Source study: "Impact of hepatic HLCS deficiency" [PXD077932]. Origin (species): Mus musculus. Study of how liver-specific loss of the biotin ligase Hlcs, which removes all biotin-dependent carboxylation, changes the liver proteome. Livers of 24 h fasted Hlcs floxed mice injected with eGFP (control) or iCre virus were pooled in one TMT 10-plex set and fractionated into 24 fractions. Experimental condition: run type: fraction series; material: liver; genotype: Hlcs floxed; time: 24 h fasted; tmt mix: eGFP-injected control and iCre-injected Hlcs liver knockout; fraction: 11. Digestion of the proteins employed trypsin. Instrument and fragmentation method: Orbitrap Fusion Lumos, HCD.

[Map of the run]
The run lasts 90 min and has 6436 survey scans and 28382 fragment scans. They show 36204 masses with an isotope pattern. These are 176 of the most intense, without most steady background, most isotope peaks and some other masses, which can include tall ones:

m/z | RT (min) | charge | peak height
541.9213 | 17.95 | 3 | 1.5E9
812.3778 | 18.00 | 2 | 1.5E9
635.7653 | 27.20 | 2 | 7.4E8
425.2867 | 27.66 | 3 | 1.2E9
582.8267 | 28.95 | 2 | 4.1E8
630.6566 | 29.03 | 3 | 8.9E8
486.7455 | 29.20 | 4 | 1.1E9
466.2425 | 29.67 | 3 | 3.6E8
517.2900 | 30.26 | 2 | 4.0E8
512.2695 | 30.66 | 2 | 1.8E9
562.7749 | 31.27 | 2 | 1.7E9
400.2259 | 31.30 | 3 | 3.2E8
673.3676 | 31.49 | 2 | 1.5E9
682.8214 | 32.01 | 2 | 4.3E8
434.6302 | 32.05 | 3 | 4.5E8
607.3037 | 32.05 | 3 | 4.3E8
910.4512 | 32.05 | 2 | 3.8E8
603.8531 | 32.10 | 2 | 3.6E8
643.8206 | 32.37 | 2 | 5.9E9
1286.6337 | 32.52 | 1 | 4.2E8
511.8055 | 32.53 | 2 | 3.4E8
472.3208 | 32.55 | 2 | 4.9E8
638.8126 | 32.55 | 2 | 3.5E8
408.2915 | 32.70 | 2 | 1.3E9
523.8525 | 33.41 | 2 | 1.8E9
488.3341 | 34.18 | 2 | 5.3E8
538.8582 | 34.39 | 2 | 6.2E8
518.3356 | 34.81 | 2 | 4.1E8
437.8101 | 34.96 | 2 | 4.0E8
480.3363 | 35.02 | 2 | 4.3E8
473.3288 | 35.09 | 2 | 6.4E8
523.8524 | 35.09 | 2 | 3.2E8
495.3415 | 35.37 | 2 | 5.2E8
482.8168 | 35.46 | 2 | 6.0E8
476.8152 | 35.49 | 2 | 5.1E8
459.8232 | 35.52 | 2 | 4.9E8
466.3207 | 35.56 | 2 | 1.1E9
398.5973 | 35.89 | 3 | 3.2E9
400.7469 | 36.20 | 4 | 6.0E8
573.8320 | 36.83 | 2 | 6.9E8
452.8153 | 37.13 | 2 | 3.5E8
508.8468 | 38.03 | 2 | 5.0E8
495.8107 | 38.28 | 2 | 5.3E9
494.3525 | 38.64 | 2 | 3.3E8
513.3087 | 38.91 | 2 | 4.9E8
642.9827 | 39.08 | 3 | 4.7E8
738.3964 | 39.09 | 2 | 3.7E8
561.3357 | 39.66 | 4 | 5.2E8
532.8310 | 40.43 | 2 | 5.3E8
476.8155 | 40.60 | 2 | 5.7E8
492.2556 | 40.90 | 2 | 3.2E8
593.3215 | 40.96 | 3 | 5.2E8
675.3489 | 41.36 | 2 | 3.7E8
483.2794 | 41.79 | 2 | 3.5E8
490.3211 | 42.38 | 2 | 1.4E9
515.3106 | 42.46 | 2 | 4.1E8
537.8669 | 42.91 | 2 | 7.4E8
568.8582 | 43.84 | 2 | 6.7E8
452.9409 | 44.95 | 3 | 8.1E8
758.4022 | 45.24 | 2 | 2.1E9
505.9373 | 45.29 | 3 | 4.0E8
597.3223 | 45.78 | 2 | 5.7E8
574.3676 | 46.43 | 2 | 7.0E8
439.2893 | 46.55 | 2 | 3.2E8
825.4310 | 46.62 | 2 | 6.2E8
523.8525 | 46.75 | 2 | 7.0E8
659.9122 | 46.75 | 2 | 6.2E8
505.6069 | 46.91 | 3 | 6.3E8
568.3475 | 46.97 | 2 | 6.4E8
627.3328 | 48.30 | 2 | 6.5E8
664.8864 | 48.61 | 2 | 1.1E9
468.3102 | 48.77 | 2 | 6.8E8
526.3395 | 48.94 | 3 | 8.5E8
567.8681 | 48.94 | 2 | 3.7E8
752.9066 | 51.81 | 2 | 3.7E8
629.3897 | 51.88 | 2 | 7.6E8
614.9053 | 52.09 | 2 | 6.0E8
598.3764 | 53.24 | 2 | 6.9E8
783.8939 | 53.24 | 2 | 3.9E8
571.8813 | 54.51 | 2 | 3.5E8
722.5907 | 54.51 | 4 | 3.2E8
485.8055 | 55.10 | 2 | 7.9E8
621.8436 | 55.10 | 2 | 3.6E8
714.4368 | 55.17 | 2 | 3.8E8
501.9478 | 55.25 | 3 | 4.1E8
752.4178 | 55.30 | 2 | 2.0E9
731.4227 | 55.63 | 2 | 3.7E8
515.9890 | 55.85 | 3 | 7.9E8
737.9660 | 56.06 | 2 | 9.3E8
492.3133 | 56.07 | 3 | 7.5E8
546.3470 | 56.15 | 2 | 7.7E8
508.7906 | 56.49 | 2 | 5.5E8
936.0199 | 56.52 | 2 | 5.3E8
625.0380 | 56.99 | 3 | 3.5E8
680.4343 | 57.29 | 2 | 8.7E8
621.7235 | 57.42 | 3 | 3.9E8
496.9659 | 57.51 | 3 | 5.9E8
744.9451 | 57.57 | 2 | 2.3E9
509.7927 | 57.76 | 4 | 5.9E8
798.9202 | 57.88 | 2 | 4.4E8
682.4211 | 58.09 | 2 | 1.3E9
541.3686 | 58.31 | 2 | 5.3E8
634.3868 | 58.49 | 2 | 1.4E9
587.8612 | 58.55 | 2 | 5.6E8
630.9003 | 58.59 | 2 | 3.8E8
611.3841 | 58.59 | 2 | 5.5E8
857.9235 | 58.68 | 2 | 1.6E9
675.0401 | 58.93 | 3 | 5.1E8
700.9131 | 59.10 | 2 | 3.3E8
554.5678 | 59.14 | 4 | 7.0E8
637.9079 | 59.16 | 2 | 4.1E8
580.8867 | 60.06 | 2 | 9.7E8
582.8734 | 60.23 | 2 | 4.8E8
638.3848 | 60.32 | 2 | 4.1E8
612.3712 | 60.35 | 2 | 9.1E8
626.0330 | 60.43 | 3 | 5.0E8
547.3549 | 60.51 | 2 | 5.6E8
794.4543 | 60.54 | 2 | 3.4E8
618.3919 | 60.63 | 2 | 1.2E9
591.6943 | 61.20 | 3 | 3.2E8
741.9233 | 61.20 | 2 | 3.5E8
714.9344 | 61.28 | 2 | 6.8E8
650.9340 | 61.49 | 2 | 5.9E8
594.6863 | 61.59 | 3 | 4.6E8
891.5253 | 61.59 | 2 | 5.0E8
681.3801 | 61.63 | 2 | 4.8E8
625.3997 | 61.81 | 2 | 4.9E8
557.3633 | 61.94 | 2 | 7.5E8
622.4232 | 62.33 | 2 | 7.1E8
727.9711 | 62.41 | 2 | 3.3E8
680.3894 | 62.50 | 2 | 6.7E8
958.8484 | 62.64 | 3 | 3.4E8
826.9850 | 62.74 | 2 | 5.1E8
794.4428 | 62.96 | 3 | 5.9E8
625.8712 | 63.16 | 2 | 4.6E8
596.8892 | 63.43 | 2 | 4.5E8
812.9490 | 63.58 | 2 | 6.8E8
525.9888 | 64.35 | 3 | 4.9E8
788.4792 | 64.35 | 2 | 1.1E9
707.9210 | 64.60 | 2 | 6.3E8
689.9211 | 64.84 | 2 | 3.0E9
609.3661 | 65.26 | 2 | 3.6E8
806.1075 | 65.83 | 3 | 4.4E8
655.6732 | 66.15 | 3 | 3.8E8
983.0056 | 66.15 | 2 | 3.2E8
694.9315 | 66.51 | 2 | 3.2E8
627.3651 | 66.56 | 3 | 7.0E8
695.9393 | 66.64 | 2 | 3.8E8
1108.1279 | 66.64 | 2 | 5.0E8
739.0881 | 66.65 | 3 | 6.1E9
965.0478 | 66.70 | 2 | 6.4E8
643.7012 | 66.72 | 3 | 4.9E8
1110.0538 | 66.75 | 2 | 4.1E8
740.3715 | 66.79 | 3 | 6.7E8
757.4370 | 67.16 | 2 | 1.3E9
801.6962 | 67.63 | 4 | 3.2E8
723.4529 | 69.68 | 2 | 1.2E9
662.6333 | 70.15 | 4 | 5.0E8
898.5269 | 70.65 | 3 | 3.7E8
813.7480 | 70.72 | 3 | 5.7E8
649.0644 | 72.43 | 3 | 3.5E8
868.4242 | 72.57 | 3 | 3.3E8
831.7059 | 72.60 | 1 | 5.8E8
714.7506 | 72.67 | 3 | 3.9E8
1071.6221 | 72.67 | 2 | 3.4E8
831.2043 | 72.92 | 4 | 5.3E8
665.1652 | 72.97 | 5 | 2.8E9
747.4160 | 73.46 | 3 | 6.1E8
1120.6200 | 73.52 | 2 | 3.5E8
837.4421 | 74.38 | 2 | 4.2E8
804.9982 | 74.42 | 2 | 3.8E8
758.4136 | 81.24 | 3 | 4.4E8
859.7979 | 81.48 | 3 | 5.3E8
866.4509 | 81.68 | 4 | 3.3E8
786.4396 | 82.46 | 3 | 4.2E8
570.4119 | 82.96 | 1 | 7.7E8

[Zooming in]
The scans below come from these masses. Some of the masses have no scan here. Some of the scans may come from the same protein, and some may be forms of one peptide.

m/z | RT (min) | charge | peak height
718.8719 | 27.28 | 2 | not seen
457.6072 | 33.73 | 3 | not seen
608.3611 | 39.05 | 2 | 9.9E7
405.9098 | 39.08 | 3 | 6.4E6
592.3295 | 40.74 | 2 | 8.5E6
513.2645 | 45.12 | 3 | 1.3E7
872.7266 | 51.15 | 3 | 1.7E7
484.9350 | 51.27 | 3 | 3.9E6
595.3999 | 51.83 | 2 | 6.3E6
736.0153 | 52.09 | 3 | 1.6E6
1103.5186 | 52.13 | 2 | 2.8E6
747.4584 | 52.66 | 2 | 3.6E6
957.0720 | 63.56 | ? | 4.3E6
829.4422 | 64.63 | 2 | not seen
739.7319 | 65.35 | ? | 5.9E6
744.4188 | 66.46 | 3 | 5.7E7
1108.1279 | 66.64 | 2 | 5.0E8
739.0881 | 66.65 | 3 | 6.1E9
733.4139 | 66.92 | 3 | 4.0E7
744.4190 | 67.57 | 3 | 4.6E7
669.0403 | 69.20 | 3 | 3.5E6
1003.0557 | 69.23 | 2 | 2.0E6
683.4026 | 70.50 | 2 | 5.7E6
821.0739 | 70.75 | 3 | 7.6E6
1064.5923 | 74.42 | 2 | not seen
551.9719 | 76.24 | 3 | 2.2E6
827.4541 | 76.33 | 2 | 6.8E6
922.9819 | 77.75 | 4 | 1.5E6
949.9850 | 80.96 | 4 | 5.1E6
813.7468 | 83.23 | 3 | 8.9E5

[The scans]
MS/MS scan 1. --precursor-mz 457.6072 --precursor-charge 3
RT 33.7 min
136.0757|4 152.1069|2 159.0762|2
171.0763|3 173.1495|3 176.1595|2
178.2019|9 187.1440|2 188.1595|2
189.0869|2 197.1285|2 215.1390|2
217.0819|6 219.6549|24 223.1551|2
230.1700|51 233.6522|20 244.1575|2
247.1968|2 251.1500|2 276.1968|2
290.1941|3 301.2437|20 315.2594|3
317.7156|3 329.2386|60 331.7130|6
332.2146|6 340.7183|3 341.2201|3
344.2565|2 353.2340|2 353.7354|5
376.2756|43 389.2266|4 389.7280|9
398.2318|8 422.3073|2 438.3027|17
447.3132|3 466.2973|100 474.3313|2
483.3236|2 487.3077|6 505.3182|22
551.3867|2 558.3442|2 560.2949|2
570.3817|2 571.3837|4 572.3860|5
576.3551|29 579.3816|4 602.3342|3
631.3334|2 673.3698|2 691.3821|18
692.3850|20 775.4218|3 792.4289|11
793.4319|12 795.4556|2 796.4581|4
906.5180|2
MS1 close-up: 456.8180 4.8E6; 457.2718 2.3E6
Assigned peaks: 466.2973 (b_2), 329.2386 (b_1), 230.1700 (whole tag), 376.2756 (y_1), 576.3551 (y_3), 505.3182 (y_2), 301.2437 (a_1), 233.6522 (b_2++), 691.3821 (y_4), 438.3027 (a_2), 793.4319 (y_5 isotope), 792.4289 (y_5), 398.2318 (b_5++), 487.3077 (y_2-H2O), 331.7130 (b_4-H2O++), 217.0819 (int. TD), 579.3816 (b_3), 389.2266 (b_5-H2O++), 340.7183 (b_4++), 290.1941 (b_3++), 244.1575 (y_2-H2O++), 197.1285 (int. LT-H2O), 187.1440 (int. LT-CO), 795.4556 (b_5), 551.3867 (a_3), 189.0869 (int. TD-CO), 251.1500 (int. HL), 558.3442 (y_3-H2O), 673.3698 (y_4-H2O), 223.1551 (int. HL-CO), 215.1390 (int. LT)
Ranking:
#1 (tmt)-VHLTDAEK(tmt) (secure)
Protein: Hemoglobin subunit beta-1 (Hbb-b1, P02088) (or a close relative)

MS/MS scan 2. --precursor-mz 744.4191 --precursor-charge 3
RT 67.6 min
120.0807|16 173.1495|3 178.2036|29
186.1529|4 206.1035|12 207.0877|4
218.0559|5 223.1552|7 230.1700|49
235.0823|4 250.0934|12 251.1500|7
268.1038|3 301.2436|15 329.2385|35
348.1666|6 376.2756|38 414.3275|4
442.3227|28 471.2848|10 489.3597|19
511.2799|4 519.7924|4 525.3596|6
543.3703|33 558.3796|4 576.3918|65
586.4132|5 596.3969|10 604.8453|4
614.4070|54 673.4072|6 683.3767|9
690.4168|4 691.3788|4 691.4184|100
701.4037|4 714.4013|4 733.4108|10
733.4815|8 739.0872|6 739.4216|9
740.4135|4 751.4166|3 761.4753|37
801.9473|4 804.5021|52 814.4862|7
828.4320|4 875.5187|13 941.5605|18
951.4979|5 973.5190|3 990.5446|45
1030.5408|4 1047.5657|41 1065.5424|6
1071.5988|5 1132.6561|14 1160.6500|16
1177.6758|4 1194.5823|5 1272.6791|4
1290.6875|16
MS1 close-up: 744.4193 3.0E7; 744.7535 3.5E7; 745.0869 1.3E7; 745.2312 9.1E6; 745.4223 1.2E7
Assigned peaks: nothing assigned
Ranking: no peptide assigned

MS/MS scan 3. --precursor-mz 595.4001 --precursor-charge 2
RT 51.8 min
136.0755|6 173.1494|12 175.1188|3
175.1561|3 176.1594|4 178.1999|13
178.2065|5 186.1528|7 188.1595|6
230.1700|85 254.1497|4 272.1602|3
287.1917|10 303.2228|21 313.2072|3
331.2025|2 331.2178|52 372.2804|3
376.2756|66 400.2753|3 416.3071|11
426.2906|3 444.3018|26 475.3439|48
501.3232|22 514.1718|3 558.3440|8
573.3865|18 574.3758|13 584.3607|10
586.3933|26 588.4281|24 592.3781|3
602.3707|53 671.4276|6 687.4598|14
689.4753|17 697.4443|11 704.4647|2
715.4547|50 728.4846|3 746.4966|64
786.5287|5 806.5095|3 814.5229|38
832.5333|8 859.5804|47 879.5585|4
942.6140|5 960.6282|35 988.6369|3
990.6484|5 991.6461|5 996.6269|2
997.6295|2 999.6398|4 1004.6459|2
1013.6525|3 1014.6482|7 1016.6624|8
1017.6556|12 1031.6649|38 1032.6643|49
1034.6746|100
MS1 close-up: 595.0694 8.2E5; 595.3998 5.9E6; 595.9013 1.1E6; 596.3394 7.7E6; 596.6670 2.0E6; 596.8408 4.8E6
Assigned peaks: 230.1700 (whole tag), 376.2756 (y_1), 746.4966 (y_5), 602.3707 (b_4), 331.2178 (b_1), 715.4547 (b_5), 475.3439 (y_2), 859.5804 (y_6), 814.5229 (b_6), 444.3018 (b_2), 586.3933 (precursor-H2O++), 588.4281 (y_3), 501.3232 (b_3), 303.2228 (a_1), 689.4753 (y_4), 687.4598 (a_5), 574.3758 (a_4), 697.4443 (b_5-H2O), 416.3071 (a_2), 584.3607 (b_4-H2O), 786.5287 (a_6), 254.1497 (int. LGT-H2O), 426.2906 (b_2-H2O), 272.1602 (int. LGT), 728.4846 (y_5-H2O)
Ranking:
#1 (tmt)-TLGTIVK(tmt) (secure)
Protein: Complement factor H (Cfh, P06909)

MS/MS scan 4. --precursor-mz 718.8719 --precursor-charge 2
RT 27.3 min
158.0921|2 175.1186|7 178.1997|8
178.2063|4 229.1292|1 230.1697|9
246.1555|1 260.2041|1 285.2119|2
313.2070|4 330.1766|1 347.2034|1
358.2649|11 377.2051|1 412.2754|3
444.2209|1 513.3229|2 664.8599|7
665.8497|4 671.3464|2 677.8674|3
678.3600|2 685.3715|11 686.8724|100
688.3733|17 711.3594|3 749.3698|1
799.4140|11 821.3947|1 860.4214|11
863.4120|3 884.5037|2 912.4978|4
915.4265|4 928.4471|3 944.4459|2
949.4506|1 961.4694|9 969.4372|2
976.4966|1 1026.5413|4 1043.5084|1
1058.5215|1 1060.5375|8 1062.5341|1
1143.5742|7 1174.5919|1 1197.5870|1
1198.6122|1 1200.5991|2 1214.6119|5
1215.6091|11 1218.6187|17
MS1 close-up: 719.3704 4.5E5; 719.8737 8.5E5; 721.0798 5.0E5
Assigned peaks: 686.8724 (precursor-CH4SO++), 688.3733 (y_6), 860.4214 (y_8), 799.4140 (b_6-CH4SO), 685.3715 (b_5-CH4SO), 230.1697 (whole tag), 961.4694 (y_9), 1060.5375 (y_10), 175.1186 (y_1), 1026.5413 (b_8-CH4SO), 912.4978 (b_7-CH4SO), 863.4120 (b_6), 412.2754 (b_2-CH4SO), 671.3464 (y_6-NH3), 513.3229 (b_3-CH4SO), 158.0921 (y_1-NH3), 944.4459 (y_9-NH3), 377.2051 (b_1), 749.3698 (b_5), 976.4966 (b_7), 246.1555 (y_2), 347.2034 (y_3), 229.1292 (y_2-NH3), 330.1766 (y_3-NH3), 1043.5084 (y_10-NH3), 444.2209 (y_4-NH3)
Ranking:
#1 (tmt)-M(ox)VTGDNINTAR (secure)
Protein: Plasma membrane calcium-transporting ATPase 1 (Atp2b1, G5E829) (or a close relative)

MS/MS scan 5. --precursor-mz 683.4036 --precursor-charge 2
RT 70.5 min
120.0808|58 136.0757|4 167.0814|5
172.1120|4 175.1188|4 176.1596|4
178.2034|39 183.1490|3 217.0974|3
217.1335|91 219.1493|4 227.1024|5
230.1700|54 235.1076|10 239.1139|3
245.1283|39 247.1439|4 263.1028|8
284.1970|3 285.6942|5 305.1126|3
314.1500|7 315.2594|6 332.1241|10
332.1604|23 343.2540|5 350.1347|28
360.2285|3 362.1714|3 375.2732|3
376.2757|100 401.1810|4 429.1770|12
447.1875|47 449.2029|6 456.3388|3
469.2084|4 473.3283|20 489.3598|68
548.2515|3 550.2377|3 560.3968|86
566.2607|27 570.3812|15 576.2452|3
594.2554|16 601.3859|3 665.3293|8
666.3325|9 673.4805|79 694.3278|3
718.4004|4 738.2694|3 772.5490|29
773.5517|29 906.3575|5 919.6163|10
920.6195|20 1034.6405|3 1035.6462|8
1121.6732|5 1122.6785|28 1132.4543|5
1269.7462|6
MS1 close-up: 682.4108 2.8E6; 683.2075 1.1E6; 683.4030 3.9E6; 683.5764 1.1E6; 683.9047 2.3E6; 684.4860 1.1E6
Assigned peaks: 376.2757 (y_1), 217.1335 (a_2), 560.3968 (y_3), 673.4805 (y_4), 489.3598 (y_2), 120.0808 (F immonium), 230.1700 (whole tag), 447.1875 (b_4), 245.1283 (b_2), 772.5490 (y_5), 350.1347 (int. FSD), 566.2607 (a_5), 332.1604 (b_3), 594.2554 (b_5), 429.1770 (b_4-H2O), 235.1076 (int. FS), 332.1241 (int. FSD-H2O), 919.6163 (y_6), 263.1028 (int. DF), 314.1500 (b_3-H2O), 449.2029 (int. SDFV), 1121.6732 (y_8), 247.1439 (int. FV), 219.1493 (int. FV-CO), 362.1714 (int. DFV), 284.1970 (int. VLA), 1034.6405 (y_7), 217.0974 (int. FS-H2O), 360.2285 (int. FVL), 576.2452 (b_5-H2O)
Ranking:
#1 PFSDFVLALK(tmt) (secure)
Protein: Mitochondrial chaperone BCS1 (Bcs1l, Q9CZP5)

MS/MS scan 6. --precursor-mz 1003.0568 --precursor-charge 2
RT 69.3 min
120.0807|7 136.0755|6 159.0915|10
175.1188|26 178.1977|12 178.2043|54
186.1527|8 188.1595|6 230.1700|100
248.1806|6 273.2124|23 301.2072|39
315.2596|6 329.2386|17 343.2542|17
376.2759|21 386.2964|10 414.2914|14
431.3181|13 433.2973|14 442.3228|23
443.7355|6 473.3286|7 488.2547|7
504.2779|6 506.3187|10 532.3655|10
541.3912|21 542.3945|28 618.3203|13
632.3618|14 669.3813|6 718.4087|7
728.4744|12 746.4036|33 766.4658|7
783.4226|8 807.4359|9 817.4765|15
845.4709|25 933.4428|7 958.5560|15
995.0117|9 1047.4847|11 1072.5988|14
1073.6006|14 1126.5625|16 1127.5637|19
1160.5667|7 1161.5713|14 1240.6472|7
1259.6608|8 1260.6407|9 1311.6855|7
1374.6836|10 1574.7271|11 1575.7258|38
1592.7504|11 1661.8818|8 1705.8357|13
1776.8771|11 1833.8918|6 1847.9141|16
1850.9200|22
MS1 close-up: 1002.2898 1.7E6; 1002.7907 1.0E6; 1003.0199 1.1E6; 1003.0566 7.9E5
Assigned peaks: 230.1700 (whole tag), 376.2759 (y_1), 1127.5637 (b_7 isotope), 343.2542 (b_1), 1126.5625 (b_7), 433.2973 (y_2), 506.3187 (b_2), 532.3655 (y_3), 783.4226 (b_4), 766.4658 (y_5), 315.2596 (a_1), 136.0755 (Y immonium), 669.3813 (b_3)
Ranking:
#1 (tmt)-LYYNLDDIAYVGK(tmt) (probable)
Protein: Lipoamide acyltransferase component of branched-chain alpha-keto acid dehydrogenase complex, mitochondrial (Dbt, P53395)

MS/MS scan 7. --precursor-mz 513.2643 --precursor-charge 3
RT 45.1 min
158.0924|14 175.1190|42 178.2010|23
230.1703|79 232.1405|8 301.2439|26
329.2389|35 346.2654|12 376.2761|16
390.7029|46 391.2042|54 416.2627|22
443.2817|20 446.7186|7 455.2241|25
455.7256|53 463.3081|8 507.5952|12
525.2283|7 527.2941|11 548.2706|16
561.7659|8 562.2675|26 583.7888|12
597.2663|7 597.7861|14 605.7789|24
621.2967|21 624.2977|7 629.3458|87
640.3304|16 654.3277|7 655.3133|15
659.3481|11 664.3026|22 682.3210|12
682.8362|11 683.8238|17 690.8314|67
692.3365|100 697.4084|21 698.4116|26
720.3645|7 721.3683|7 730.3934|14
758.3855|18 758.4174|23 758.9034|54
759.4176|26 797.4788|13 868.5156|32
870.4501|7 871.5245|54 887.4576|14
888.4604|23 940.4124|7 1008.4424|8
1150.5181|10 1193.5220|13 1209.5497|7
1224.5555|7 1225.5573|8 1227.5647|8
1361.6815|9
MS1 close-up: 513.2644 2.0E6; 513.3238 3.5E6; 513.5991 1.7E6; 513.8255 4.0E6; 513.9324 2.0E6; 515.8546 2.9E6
Assigned peaks: 629.3458 (b_4), 230.1703 (whole tag), 175.1190 (y_1), 329.2389 (b_1), 301.2439 (a_1), 455.2241 (y_9++), 758.4174 (y_8), 416.2627 (y_4), 443.2817 (b_2), 158.0924 (y_1-NH3), 527.2941 (y_5-H2O), 659.3481 (y_7), 232.1405 (y_2), 1209.5497 (y_12)
Ranking:
#1 (tmt)-VNADEVGGEALGR + a sodium ion in place of a proton (+21.982 Da) (site open) (probable)
Protein: a variant or close relative of Hemoglobin subunit beta-1 (Hbb-b1, P02088)

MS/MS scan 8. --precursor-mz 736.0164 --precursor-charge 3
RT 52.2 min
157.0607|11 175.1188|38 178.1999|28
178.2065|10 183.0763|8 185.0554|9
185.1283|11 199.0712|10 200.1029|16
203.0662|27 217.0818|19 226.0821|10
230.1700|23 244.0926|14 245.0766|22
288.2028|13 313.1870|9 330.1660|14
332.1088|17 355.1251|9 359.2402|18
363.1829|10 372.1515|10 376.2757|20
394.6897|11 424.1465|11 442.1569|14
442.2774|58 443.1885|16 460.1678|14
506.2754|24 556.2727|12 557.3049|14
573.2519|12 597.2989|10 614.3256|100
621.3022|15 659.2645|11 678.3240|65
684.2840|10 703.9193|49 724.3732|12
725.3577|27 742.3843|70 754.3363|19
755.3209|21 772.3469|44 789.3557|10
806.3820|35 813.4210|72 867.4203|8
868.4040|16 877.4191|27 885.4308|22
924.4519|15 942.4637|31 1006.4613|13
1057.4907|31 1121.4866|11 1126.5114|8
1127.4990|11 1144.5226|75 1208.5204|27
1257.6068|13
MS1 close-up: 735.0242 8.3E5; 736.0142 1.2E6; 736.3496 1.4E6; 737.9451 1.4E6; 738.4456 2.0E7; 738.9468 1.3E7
Assigned peaks: 614.3256 (y_6-CH4SO), 1144.5226 (y_11-CH4SO), 813.4210 (y_8-CH4SO), 742.3843 (y_7-CH4SO), 678.3240 (y_6), 442.2774 (y_4-CH4SO), 772.3469 (b_7), 175.1188 (y_1), 806.3820 (y_7), 942.4637 (y_9-CH4SO), 1057.4907 (y_10-CH4SO), 877.4191 (y_8), 1208.5204 (y_11), 506.2754 (y_4), 885.4308 (b_8), 755.3209 (b_7-NH3), 754.3363 (b_7-H2O), 359.2402 (y_3), 332.1088 (int. SDE), 868.4040 (b_8-NH3), 443.1885 (int. AQNE), 621.3022 (y_5), 460.1678 (int. NESE), 330.1660 (int. SEL), 557.3049 (y_5-CH4SO), 288.2028 (y_2), 1257.6068 (y_12-CH4SO), 1006.4613 (y_9), 556.2727 (b_5), 185.1283 (b_2), 1121.4866 (y_10), 394.6897 (y_7-H2O++), 789.3557 (y_7-NH3), 372.1515 (int. QNE), 313.1870 (b_3), 867.4203 (b_8-H2O)
Ranking:
#1 IAQNESELISDEAQGDM(ox)ALR (secure)
Protein: Unconventional myosin-VI (Myo6, Q64331)

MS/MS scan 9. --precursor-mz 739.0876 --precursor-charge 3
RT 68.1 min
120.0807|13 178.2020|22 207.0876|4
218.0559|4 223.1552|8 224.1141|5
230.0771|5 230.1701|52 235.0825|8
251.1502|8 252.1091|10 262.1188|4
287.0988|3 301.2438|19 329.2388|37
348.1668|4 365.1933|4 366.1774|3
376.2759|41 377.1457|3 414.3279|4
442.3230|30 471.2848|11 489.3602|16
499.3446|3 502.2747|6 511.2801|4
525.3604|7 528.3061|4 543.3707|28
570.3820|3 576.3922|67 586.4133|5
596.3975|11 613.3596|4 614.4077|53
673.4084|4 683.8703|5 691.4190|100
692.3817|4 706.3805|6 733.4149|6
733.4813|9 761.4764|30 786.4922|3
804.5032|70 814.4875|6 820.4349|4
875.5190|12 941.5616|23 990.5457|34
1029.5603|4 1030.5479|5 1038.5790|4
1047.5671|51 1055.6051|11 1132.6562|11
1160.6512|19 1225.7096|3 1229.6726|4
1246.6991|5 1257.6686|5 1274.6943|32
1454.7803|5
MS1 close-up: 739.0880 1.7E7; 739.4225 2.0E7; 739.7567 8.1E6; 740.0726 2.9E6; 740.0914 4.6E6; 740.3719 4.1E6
Assigned peaks: 691.4190 (y_4), 804.5032 (y_5), 576.3922 (y_3), 614.4077 (b_4), 230.1701 (whole tag), 1047.5671 (b_8), 376.2759 (y_1), 329.2388 (b_1), 990.5457 (b_7), 1274.6943 (b_10), 761.4764 (b_5), 442.3230 (b_2), 543.3707 (b_3), 941.5616 (y_6), 301.2438 (a_1), 1160.6512 (b_9), 489.3602 (y_2), 120.0807 (F immonium), 875.5190 (b_6), 596.3975 (b_4-H2O), 471.2848 (y_6++), 1055.6051 (y_7), 1132.6562 (a_9), 252.1091 (int. NH), 733.4813 (a_5), 223.1552 (int. HL-CO), 251.1502 (int. HL), 525.3604 (b_3-H2O), 706.3805 (b_11++), 733.4149 (precursor-NH3+++), 1246.6991 (a_10), 1030.5479 (b_8-NH3), 1257.6686 (b_10-NH3), 230.0771 (int. ND), 224.1141 (int. NH-CO), 586.4133 (a_4), 1454.7803 (y_11), 414.3279 (a_2), 820.4349 (b_13++), 673.4084 (y_4-H2O), 1029.5603 (b_8-H2O), 262.1188 (int. FN), 613.3596 (y_9++), 528.3061 (y_7++), 365.1933 (int. LNH), 1038.5790 (y_7-NH3), 366.1774 (int. HLD), 1225.7096 (y_9), 287.0988 (int. NDG), 786.4922 (y_5-H2O), 377.1457 (int. FND)
Ranking:
#1 (tmt)-VITAFNDGLNHLDSLK(tmt) (secure)
Protein: Hemoglobin subunit beta-1 (Hbb-b1, P02088) (or a close relative)

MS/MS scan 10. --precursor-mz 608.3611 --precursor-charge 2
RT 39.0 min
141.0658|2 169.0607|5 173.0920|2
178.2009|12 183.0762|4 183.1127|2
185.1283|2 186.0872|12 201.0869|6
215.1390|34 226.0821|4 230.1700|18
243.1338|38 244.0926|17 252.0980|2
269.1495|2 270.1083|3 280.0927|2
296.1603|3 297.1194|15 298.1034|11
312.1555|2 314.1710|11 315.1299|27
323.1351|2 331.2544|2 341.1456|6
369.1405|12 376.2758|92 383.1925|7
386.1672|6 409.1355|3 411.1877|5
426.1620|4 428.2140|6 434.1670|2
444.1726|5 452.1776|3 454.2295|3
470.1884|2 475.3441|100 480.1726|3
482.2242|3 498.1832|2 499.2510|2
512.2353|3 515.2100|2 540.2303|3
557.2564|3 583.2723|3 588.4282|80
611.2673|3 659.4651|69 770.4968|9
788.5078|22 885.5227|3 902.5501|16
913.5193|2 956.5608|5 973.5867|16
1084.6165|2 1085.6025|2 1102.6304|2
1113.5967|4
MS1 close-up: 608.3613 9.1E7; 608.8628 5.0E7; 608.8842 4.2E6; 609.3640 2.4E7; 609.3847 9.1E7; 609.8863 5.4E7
Assigned peaks: 475.3441 (y_2), 376.2758 (y_1), 588.4282 (y_3), 659.4651 (y_4), 243.1338 (b_2), 215.1390 (a_2), 315.1299 (int. EAN), 788.5078 (y_5), 230.1700 (whole tag), 244.0926 (int. NE), 973.5867 (y_7), 902.5501 (y_6), 297.1194 (int. EAN-H2O), 186.0872 (int. AN), 314.1710 (b_3), 770.4968 (y_5-H2O), 201.0869 (int. EA), 386.1672 (int. ANEA), 428.2140 (b_4), 956.5608 (y_7-NH3), 411.1877 (b_4-NH3), 444.1726 (int. EANE), 183.0762 (int. EA-H2O), 226.0821 (int. NE-H2O), 540.2303 (b_5-NH3), 557.2564 (b_5), 611.2673 (b_6-NH3), 885.5227 (y_6-NH3), 296.1603 (b_3-H2O), 173.0920 (int. EA-CO), 185.1283 (int. AL), 1102.6304 (y_8), 1085.6025 (y_8-NH3), 1084.6165 (y_8-H2O)
Ranking:
#1 IEANEALVK(tmt) (secure)
Protein: ATP synthase F(1) complex subunit delta, mitochondrial (Atp5f1d, Q9D3D9)

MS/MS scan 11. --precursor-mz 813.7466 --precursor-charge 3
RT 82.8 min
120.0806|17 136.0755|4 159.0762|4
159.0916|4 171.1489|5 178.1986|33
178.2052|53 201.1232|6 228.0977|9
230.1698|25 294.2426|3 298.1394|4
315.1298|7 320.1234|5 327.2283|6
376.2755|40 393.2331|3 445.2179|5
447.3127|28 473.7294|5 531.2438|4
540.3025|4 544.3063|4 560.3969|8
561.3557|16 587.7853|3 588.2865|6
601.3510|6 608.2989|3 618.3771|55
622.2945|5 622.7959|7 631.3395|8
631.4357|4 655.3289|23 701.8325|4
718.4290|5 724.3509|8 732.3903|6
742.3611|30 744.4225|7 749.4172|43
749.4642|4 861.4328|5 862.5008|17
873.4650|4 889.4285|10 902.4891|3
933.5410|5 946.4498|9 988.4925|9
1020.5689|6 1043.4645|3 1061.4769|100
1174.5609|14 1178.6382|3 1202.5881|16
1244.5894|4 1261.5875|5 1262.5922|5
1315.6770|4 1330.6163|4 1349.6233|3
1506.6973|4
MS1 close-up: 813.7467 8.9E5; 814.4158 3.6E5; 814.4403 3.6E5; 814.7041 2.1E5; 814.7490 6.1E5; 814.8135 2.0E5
Assigned peaks: 1061.4769 (b_7), 618.3771 (y_4), 749.4172 (y_5), 376.2755 (y_1), 742.3611 (b_4), 447.3127 (y_2), 230.1698 (whole tag), 655.3289 (b_3), 862.5008 (y_6), 120.0806 (F immonium), 561.3557 (y_3), 1174.5609 (b_8), 889.4285 (b_5), 946.4498 (b_6), 724.3509 (b_4-H2O), 732.3903 (y_5-NH3), 1020.5689 (y_8), 601.3510 (y_4-NH3), 201.1232 (int. LS), 933.5410 (y_7), 1262.5922 (b_9 isotope), 1261.5875 (b_9), 861.4328 (a_5), 320.1234 (int. FGD), 136.0755 (Y immonium), 1330.6163 (b_10-H2O), 1506.6973 (b_12), 540.3025 (b_2), 159.0762 (int. SA), 393.2331 (b_1), 1178.6382 (y_10), 1043.4645 (b_7-H2O)
Ranking:
#1 (tmt)-YFDSFGDLSSASAIMGNAK(tmt) (secure)
Protein: Hemoglobin subunit beta-1 (Hbb-b1, P02088) (or a close relative)

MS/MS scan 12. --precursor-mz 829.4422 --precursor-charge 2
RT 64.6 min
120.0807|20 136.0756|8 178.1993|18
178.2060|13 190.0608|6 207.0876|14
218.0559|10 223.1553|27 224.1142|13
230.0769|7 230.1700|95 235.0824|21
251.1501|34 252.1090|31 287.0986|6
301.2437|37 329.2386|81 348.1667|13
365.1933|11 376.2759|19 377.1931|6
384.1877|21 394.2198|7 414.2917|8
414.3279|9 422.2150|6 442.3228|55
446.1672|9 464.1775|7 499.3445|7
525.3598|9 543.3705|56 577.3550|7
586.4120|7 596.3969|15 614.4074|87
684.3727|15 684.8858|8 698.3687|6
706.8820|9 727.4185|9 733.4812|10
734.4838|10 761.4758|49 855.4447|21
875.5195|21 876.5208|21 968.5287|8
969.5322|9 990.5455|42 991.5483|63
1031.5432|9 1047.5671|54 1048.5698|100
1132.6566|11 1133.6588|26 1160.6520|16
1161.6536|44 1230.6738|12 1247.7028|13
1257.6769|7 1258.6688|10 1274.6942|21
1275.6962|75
Against scan 9, the neutral mass is about 557.37 Da lighter. Recurring here: that scan's b_3, b_4, b_5, b_6, b_7, b_8, b_9 and b_10. Shifted by that mass: scan 9's y_6 to 384.1877 (y_3 here).
Assigned peaks: 230.1700 (whole tag), 614.4074 (b_4), 329.2386 (b_1), 543.3705 (b_3), 442.3228 (b_2), 1047.5671 (b_8), 761.4758 (b_5), 990.5455 (b_7), 301.2437 (a_1), 876.5208 (b_6 isotope), 384.1877 (y_3), 1274.6942 (b_10), 875.5195 (b_6), 120.0807 (F immonium), 1160.6520 (b_9), 596.3969 (b_4-H2O), 365.1933 (int. LNH), 1132.6566 (a_9), 733.4812 (a_5), 525.3598 (b_3-H2O), 414.3279 (a_2), 586.4120 (a_4), 1257.6769 (b_10-NH3), 422.2150 (int. GLNH), 287.0986 (int. NDG)
Ranking:
#1 (tmt)-VITAFNDGLNHLD (secure)
Protein: Hemoglobin subunit beta-1 (Hbb-b1, P02088) (or a close relative)

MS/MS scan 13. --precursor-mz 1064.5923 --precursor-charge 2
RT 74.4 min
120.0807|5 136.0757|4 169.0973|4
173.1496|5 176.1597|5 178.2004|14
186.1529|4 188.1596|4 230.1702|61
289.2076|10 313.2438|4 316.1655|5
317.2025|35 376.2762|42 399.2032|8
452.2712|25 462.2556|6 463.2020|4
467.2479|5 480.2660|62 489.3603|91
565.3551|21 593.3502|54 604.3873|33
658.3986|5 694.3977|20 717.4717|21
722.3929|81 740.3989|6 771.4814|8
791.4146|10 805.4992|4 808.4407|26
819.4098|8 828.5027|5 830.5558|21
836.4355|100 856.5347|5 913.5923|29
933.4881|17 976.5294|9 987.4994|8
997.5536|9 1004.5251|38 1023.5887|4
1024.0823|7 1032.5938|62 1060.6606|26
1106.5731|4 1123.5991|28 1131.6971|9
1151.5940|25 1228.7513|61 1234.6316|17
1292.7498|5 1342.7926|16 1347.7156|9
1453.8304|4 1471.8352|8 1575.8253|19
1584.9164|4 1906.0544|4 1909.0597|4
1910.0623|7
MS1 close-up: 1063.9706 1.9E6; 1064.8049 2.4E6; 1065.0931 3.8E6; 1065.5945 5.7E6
Assigned peaks: 836.4355 (b_5), 489.3603 (y_2), 722.3929 (b_4), 480.2660 (b_2), 1032.5938 (precursor-CH4SO++), 230.1702 (whole tag), 1228.7513 (y_9-CH4SO), 593.3502 (b_3), 376.2762 (y_1), 1004.5251 (b_7), 317.2025 (b_1), 604.3873 (y_3), 913.5923 (y_6-CH4SO), 1123.5991 (a_8), 1060.6606 (y_7-CH4SO), 808.4407 (a_5), 452.2712 (a_2), 1151.5940 (b_8), 830.5558 (y_5), 565.3551 (a_3), 717.4717 (y_4), 694.3977 (a_4), 1575.8253 (b_12-CH4SO), 1234.6316 (b_9-CH4SO), 933.4881 (b_6), 1342.7926 (y_10-CH4SO), 289.2076 (a_1), 976.5294 (a_7), 1347.7156 (b_10-CH4SO), 1131.6971 (y_8-CH4SO), 1471.8352 (y_11-CH4SO), 987.4994 (b_7-NH3), 819.4098 (b_5-NH3), 462.2556 (b_2-H2O), 120.0807 (F immonium), 316.1655 (int. PAF), 1292.7498 (y_9), 463.2020 (int. PAFM(ox)), 1584.9164 (y_12-CH4SO), 169.0973 (int. PA), 136.0757 (Y immonium)
Ranking:
#1 (tmt)-SYLENPAFM(ox)LLDLK(tmt) (secure)
Protein: Lipoamide acyltransferase component of branched-chain alpha-keto acid dehydrogenase complex, mitochondrial (Dbt, P53395)

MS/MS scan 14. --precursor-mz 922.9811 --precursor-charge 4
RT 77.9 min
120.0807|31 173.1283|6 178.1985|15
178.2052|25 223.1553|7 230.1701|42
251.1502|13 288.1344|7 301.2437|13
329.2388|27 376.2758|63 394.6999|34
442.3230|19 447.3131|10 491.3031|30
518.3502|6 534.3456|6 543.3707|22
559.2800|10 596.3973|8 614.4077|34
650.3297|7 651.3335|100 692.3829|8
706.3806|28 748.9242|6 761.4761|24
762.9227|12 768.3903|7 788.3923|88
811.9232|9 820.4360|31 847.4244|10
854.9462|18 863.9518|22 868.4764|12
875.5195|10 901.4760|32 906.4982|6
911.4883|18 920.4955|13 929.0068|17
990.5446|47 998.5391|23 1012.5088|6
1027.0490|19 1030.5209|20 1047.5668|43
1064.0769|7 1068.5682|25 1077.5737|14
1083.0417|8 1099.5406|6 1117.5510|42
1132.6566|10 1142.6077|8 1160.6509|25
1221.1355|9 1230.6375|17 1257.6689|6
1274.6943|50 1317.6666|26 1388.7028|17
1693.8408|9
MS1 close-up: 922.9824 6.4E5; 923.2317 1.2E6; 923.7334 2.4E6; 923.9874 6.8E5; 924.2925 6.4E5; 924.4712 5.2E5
Relative to scan 9, the neutral mass is about 1473.65 Da heavier. Shared peaks include scan 9's b_5, b_6, b_7, b_8, b_9, b_10, b_11++ and b_13++.
Assigned peaks: 1274.6943 (b_10), 990.5446 (b_7), 1047.5668 (b_8), 230.1701 (whole tag), 614.4077 (b_4), 120.0807 (F immonium), 820.4360 (b_13++), 706.3806 (b_11++), 329.2388 (b_1), 1160.6509 (b_9), 761.4761 (b_5), 543.3707 (b_3), 863.9518 (b_14++), 442.3230 (b_2), 854.9462 (b_14-H2O++), 911.4883 (b_15-H2O++), 920.4955 (b_15++), 301.2437 (a_1), 251.1502 (int. HL), 762.9227 (b_12++), 1132.6566 (a_9), 875.5195 (b_6), 811.9232 (b_13-NH3++), 596.3973 (b_4-H2O), 1083.0417 (y_17++), 223.1553 (int. HL-CO), 1257.6689 (b_10-NH3)
Ranking:
#1 (tmt)-VITAFNDGLNHLDSLK(tmt)GTFASLSELHC(cam)DR (secure)
Protein: a variant or close relative of Hemoglobin subunit beta-1 (Hbb-b1, P02088)

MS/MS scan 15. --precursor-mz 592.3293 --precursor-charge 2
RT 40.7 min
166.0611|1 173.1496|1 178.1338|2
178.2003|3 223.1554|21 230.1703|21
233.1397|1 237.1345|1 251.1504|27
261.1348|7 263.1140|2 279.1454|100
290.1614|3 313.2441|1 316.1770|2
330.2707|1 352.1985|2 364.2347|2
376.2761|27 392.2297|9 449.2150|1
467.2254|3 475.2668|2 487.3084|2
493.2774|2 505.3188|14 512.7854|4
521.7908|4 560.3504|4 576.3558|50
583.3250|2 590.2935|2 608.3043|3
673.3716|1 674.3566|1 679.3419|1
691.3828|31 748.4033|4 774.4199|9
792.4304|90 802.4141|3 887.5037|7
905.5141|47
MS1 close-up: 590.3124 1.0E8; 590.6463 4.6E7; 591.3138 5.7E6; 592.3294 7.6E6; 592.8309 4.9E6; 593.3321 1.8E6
Compared with scan 1, the neutral mass is about 187.16 Da lighter. Shared peaks include scan 1's y_1, y_2, y_3, y_4 and y_5. Moved by the same mass: scan 1's b_2 to 279.1454, b_3 to 392.2297, b_5 to 608.3043.
Assigned peaks: 279.1454 (b_2), 792.4304 (y_5), 576.3558 (y_3), 905.5141 (y_6), 691.3828 (y_4), 376.2761 (y_1), 251.1504 (a_2), 230.1703 (whole tag), 505.3188 (y_2), 392.2297 (b_3), 774.4199 (y_5-H2O), 261.1348 (b_2-H2O), 887.5037 (y_6-H2O), 512.7854 (y_7-H2O++), 521.7908 (y_7++), 467.2254 (int. HLTD), 608.3043 (b_5), 493.2774 (b_4), 590.2935 (b_5-H2O), 364.2347 (a_3), 475.2668 (b_4-H2O), 487.3084 (y_2-H2O), 352.1985 (int. HLT), 583.3250 (precursor-H2O++), 674.3566 (y_4-NH3), 673.3716 (y_4-H2O), 679.3419 (b_6)
Ranking:
#1 (ac)-VHLTDAEK(tmt) (secure)
Protein: Hemoglobin subunit beta-1 (Hbb-b1, P02088) (or a close relative)

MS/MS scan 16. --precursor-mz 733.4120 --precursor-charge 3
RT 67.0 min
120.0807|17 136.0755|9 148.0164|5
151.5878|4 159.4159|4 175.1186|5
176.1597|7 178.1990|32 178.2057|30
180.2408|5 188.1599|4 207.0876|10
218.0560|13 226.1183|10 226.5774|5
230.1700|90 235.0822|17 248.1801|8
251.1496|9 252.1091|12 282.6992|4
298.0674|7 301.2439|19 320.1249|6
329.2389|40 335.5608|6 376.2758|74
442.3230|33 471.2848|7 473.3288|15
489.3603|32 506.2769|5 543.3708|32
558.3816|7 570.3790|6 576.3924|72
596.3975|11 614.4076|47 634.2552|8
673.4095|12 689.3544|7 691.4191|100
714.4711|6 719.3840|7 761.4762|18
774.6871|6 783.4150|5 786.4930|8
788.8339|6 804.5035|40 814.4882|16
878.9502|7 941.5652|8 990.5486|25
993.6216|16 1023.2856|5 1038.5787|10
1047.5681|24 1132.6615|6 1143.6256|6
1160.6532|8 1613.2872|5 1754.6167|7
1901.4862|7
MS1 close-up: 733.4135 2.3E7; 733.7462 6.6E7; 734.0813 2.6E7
Relative to scan 9, the neutral mass is about 17.03 Da lighter. Shared peaks include scan 9's b_9, y_1, y_2, y_3, y_4, y_5, y_6 and y_6++. Moved by the same mass: that scan's y_7 to 1038.5787.
Assigned peaks: 691.4191 (y_4), 230.1700 (whole tag), 376.2758 (y_1), 576.3924 (y_3), 614.4076 (b_4), 804.5035 (y_5), 329.2389 (b_1), 442.3230 (b_2), 543.3708 (b_3), 489.3603 (y_2), 990.5486 (b_7), 1047.5681 (b_8), 301.2439 (a_1), 761.4762 (b_5), 235.0822 (int. N(-nh3)H), 120.0807 (F immonium), 673.4095 (y_4-H2O), 596.3975 (b_4-H2O), 1038.5787 (y_7), 207.0876 (int. N(-nh3)H-CO), 251.1496 (int. HL), 786.4930 (y_5-H2O), 1160.6532 (b_9), 941.5652 (y_6), 471.2848 (y_6++), 558.3816 (y_3-H2O), 689.3544 (b_11-NH3++), 878.9502 (y_14++), 719.3840 (y_11++), 1132.6615 (a_9), 1143.6256 (b_9-NH3)
Ranking:
#1 (tmt)-VITAFNDGLN(-nh3)HLDSLK(tmt) (probable)
Protein: Hemoglobin subunit beta-1 (Hbb-b1, P02088) (or a close relative)

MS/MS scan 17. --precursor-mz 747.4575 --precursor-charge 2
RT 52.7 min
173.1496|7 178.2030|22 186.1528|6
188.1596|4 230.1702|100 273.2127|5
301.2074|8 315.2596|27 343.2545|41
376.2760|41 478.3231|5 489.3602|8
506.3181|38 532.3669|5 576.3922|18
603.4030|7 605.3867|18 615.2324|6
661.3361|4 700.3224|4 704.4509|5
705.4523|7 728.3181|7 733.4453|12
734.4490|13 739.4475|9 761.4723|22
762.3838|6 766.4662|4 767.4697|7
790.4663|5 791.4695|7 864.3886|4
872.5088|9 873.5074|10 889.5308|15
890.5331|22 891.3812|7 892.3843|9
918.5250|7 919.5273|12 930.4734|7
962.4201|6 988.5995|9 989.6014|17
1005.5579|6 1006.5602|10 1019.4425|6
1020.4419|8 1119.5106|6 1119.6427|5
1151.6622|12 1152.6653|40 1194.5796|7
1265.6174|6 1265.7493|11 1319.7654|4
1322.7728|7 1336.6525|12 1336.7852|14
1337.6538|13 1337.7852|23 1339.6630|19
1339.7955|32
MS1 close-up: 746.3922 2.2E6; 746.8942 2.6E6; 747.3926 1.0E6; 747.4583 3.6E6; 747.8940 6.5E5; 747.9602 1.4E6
Assigned peaks: 230.1702 (whole tag), 343.2545 (b_1), 376.2760 (y_1), 506.3181 (b_2), 315.2596 (a_1), 761.4723 (y_5), 890.5331 (a_6), 576.3922 (y_3), 605.3867 (b_3), 889.5308 (y_6), 733.4453 (b_4), 1151.6622 (y_8), 873.5074 (y_6-NH3 isotope), 872.5088 (y_6-NH3), 988.5995 (y_7), 489.3602 (y_2), 705.4523 (a_4), 918.5250 (b_6), 1005.5579 (b_7), 704.4509 (y_4), 790.4663 (b_5), 478.3231 (a_2)
Ranking:
#1 (tmt)-IYVQGQSLK(tmt) (secure)
Protein: a variant or close relative of Complement factor H (Cfh, P06909)

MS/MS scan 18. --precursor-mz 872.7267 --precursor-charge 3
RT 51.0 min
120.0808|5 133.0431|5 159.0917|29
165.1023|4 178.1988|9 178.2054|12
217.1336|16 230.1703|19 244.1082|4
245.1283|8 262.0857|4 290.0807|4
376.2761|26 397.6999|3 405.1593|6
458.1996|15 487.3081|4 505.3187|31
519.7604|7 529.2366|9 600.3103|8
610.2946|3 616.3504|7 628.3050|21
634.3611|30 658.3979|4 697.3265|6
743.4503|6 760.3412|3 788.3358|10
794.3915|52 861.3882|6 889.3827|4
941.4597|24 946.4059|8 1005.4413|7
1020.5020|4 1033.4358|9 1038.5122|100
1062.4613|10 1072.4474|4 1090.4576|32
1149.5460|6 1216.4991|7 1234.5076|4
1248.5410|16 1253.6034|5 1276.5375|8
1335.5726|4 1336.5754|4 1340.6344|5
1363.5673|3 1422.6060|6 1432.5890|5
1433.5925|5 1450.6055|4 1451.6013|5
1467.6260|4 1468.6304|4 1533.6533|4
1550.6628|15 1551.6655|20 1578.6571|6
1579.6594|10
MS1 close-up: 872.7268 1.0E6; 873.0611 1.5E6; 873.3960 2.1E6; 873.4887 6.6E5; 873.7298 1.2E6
Assigned peaks: 1038.5122 (y_6), 794.3915 (y_4), 1090.4576 (b_11), 505.3187 (y_2), 634.3611 (y_3), 159.0917 (W immonium), 376.2761 (y_1), 941.4597 (y_5), 628.3050 (b_6), 1551.6655 (a_15 isotope), 230.1703 (whole tag), 217.1336 (int. PF-CO), 1248.5410 (a_12), 458.1996 (b_4), 1550.6628 (a_15), 1062.4613 (a_11), 788.3358 (b_7), 1579.6594 (b_15 isotope), 529.2366 (b_5), 1033.4358 (b_10), 600.3103 (a_6), 245.1283 (int. PF), 1276.5375 (b_12), 946.4059 (b_9), 616.3504 (y_3-H2O), 1005.4413 (a_10), 519.7604 (y_6++), 1149.5460 (y_7-NH3), 861.3882 (a_8), 1578.6571 (b_15), 1422.6060 (a_14), 405.1593 (int. PFC(cam)), 1340.6344 (y_9), 1451.6013 (b_14 isotope), 133.0431 (C(cam) immonium), 1433.5925 (b_14-H2O isotope), 120.0808 (F immonium), 1253.6034 (y_8), 1432.5890 (b_14-H2O), 244.1082 (int. GW), 1450.6055 (b_14), 1336.5754 (a_13 isotope), 889.3827 (b_8), 1335.5726 (a_13), 1072.4474 (b_11-H2O), 290.0807 (int. C(cam)E), 262.0857 (int. C(cam)T), 1020.5020 (y_6-H2O), 487.3081 (y_2-H2O), 397.6999 (y_4++), 760.3412 (a_7), 1363.5673 (b_13), 610.2946 (b_6-H2O)
Ranking:
#1 ERGDAVC(cam)TGSGWSSQPFC(cam)EEK(tmt) (secure)
Protein: Complement factor H (Cfh, P06909)

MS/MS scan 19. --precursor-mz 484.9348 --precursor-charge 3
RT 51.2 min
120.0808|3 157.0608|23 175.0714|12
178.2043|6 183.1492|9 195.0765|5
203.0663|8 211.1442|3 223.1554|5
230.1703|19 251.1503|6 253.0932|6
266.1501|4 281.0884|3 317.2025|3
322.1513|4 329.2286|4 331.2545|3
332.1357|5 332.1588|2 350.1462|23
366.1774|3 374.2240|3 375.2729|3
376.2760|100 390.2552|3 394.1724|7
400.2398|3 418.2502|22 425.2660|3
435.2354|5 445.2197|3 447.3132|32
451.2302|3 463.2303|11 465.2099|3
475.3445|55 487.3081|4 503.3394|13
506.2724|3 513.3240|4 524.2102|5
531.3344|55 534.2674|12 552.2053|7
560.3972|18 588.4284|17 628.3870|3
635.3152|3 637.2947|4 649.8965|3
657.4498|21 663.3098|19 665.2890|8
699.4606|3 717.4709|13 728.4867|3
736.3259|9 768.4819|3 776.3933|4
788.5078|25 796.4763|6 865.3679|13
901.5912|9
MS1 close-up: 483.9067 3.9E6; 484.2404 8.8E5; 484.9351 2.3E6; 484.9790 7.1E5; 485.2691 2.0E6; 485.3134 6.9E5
Assigned peaks: 376.2760 (y_1), 475.3445 (y_2), 788.5078 (y_5), 350.1462 (int. PDH), 230.1703 (whole tag), 663.3098 (int. PDHLAE), 588.4284 (y_3), 865.3679 (b_8), 717.4709 (y_4), 534.2674 (int. PDHLA), 175.0714 (a_2), 463.2303 (int. PDHL), 901.5912 (y_6), 736.3259 (b_7), 203.0663 (b_2), 665.2890 (b_6), 552.2053 (b_5), 251.1503 (int. HL), 253.0932 (int. DH), 524.2102 (a_5), 223.1554 (int. HL-CO), 637.2947 (a_6), 699.4606 (y_4-H2O), 451.2302 (int. HLAE), 366.1774 (int. DHL)
Ranking:
#1 SDPDHLAELVK(tmt) (secure)
Protein: Unconventional myosin-VI (Myo6, Q64331)

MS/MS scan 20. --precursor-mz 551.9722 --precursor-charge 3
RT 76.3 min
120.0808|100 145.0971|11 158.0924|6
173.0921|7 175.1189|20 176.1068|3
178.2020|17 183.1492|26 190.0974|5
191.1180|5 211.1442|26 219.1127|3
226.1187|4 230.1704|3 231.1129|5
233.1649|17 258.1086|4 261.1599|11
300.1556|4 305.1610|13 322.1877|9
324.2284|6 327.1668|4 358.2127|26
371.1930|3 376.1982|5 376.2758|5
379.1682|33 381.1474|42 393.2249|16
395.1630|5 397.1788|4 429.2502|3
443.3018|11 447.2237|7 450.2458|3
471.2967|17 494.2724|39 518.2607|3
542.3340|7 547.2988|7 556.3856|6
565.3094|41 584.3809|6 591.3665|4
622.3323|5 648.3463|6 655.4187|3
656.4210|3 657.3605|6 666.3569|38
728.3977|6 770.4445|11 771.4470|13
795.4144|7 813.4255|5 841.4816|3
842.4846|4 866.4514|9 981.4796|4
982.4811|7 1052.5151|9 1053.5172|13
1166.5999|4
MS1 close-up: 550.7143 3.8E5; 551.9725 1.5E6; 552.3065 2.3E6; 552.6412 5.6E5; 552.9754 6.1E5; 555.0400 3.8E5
Assigned peaks: 120.0808 (F immonium), 565.3094 (y_5), 494.2724 (y_4), 666.3569 (y_6), 358.2127 (int. PIF), 211.1442 (b_2), 183.1492 (a_2), 175.1189 (y_1), 233.1649 (int. IF-CO), 471.2967 (b_4), 393.2249 (y_3), 305.1610 (y_2-NH3), 770.4445 (b_7), 443.3018 (a_4), 261.1599 (int. IF), 145.0971 (int. TA-CO), 1052.5151 (y_10-H2O), 322.1877 (y_2), 866.4514 (y_8-H2O), 173.0921 (int. TA), 547.2988 (y_5-H2O), 447.2237 (int. FIAD), 795.4144 (y_7-H2O), 542.3340 (int. PIFIA), 657.3605 (int. PIFIAD), 584.3809 (b_5), 324.2284 (b_3), 158.0924 (y_1-NH3), 648.3463 (y_6-H2O), 556.3856 (a_5), 376.1982 (y_3-NH3), 191.1180 (int. AF-CO), 813.4255 (y_7), 981.4796 (y_9-H2O), 258.1086 (int. ADA), 300.1556 (int. IAD), 219.1127 (int. AF), 841.4816 (b_8), 371.1930 (int. IADA), 655.4187 (b_6)
Ranking:
#1 LPIFIADAFTATAFR (secure)
Protein: Phenazine biosynthesis-like domain-containing protein 2 (Pbld2, Q9CXN7) (or a close relative)

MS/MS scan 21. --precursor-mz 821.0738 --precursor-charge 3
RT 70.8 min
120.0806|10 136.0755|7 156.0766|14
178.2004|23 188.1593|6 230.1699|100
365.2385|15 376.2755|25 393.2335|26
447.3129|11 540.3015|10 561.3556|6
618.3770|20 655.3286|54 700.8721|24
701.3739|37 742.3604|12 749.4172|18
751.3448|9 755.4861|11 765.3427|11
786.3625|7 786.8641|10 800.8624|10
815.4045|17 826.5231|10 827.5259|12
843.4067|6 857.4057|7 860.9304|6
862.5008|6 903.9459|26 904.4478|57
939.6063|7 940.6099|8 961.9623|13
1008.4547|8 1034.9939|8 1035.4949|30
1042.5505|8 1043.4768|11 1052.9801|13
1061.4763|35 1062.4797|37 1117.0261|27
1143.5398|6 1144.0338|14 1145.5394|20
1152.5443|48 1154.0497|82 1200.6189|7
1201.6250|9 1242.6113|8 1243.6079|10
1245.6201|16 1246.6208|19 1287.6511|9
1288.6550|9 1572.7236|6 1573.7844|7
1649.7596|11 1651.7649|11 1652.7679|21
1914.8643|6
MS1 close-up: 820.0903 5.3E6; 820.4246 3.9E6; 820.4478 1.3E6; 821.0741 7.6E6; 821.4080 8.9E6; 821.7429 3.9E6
Assigned peaks: nothing assigned
Ranking: unassigned

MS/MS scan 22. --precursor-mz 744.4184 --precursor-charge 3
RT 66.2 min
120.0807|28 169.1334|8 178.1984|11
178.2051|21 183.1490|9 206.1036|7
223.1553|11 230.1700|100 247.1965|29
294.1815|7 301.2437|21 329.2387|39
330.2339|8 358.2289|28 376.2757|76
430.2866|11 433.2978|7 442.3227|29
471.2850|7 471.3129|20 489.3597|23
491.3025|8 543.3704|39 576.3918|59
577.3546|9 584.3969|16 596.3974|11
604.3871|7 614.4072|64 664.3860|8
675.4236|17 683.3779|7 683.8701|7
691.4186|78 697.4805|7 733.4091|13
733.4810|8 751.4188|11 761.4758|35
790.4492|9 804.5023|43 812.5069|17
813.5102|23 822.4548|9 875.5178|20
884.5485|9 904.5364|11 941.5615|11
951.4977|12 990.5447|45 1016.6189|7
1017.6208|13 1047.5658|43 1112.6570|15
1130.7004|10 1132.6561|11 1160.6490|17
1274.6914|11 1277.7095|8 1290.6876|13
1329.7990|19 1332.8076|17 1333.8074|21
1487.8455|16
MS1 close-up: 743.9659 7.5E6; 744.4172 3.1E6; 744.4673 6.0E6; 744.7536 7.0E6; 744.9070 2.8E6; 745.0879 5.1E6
Assigned peaks: nothing assigned
Ranking: no confident match

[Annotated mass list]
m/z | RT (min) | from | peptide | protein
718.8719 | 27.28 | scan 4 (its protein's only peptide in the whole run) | (tmt)-M(ox)VTGDNINTAR | Atp2b1 (or a close relative) (rests on one peptide)
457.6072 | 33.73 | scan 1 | (tmt)-VHLTDAEK(tmt) | Hbb-b1 (or a close relative)
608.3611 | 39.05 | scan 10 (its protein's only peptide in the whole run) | IEANEALVK(tmt) | Atp5f1d (rests on one peptide)
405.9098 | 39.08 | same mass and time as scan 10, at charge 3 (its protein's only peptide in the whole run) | IEANEALVK(tmt) | Atp5f1d (rests on one peptide)
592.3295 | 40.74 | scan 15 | (ac)-VHLTDAEK(tmt) | Hbb-b1 (or a close relative)
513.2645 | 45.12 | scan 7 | (tmt)-VNADEVGGEALGR plus a sodium ion in place of a proton (+21.982 Da), site not determined | a variant or close relative of Hbb-b1
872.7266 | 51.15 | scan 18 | ERGDAVC(cam)TGSGWSSQPFC(cam)EEK(tmt) | Cfh
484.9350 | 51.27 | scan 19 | SDPDHLAELVK(tmt) | Myo6
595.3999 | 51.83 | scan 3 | (tmt)-TLGTIVK(tmt) | Cfh
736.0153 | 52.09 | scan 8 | IAQNESELISDEAQGDM(ox)ALR | Myo6
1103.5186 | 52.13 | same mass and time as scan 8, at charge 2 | IAQNESELISDEAQGDM(ox)ALR | Myo6
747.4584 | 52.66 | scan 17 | (tmt)-IYVQGQSLK(tmt) | a variant or close relative of Cfh
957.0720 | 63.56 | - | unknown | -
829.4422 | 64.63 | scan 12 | (tmt)-VITAFNDGLNHLD | Hbb-b1 (or a close relative)
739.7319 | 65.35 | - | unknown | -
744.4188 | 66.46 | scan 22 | unknown | -
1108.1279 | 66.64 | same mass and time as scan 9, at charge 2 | (tmt)-VITAFNDGLNHLDSLK(tmt) | Hbb-b1 (or a close relative)
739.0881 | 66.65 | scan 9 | (tmt)-VITAFNDGLNHLDSLK(tmt) | Hbb-b1 (or a close relative)
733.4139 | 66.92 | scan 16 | (tmt)-VITAFNDGLN(-nh3)HLDSLK(tmt) | Hbb-b1 (or a close relative)
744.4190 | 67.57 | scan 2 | unknown | -
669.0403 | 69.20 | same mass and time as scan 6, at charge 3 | (tmt)-LYYNLDDIAYVGK(tmt) | Dbt
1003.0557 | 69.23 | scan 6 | (tmt)-LYYNLDDIAYVGK(tmt) | Dbt
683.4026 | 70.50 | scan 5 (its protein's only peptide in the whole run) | PFSDFVLALK(tmt) | Bcs1l (rests on one peptide)
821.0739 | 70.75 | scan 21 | unknown | -
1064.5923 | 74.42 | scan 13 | (tmt)-SYLENPAFM(ox)LLDLK(tmt) | Dbt
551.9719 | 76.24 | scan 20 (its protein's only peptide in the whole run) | LPIFIADAFTATAFR | Pbld2 (or a close relative) (rests on one peptide)
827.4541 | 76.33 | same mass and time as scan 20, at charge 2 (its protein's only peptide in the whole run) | LPIFIADAFTATAFR | Pbld2 (or a close relative) (rests on one peptide)
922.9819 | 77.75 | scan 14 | (tmt)-VITAFNDGLNHLDSLK(tmt)GTFASLSELHC(cam)DR | a variant or close relative of Hbb-b1
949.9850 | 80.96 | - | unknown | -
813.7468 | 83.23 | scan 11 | (tmt)-YFDSFGDLSSASAIMGNAK(tmt) | Hbb-b1 (or a close relative)

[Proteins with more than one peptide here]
- Scans 1, 7, 9, 11, 12, 14, 15 and 16: 6 peptides of Hemoglobin subunit beta-1 (Hbb-b1, P02088) or of its close relatives.
- Scans 3, 17 and 18: 3 peptides of Complement factor H (Cfh, P06909) or of its close relatives.
- Scans 6 and 13: 2 peptides of Lipoamide acyltransferase component of branched-chain alpha-keto acid dehydrogenase complex, mitochondrial (Dbt, P53395). These scans cover residues 121-133 and 469-482 of its 482 residues.
- Scans 8 and 19: 2 peptides of Unconventional myosin-VI (Myo6, Q64331). These scans cover residues 772-782 and 1016-1035 of its 1262 residues.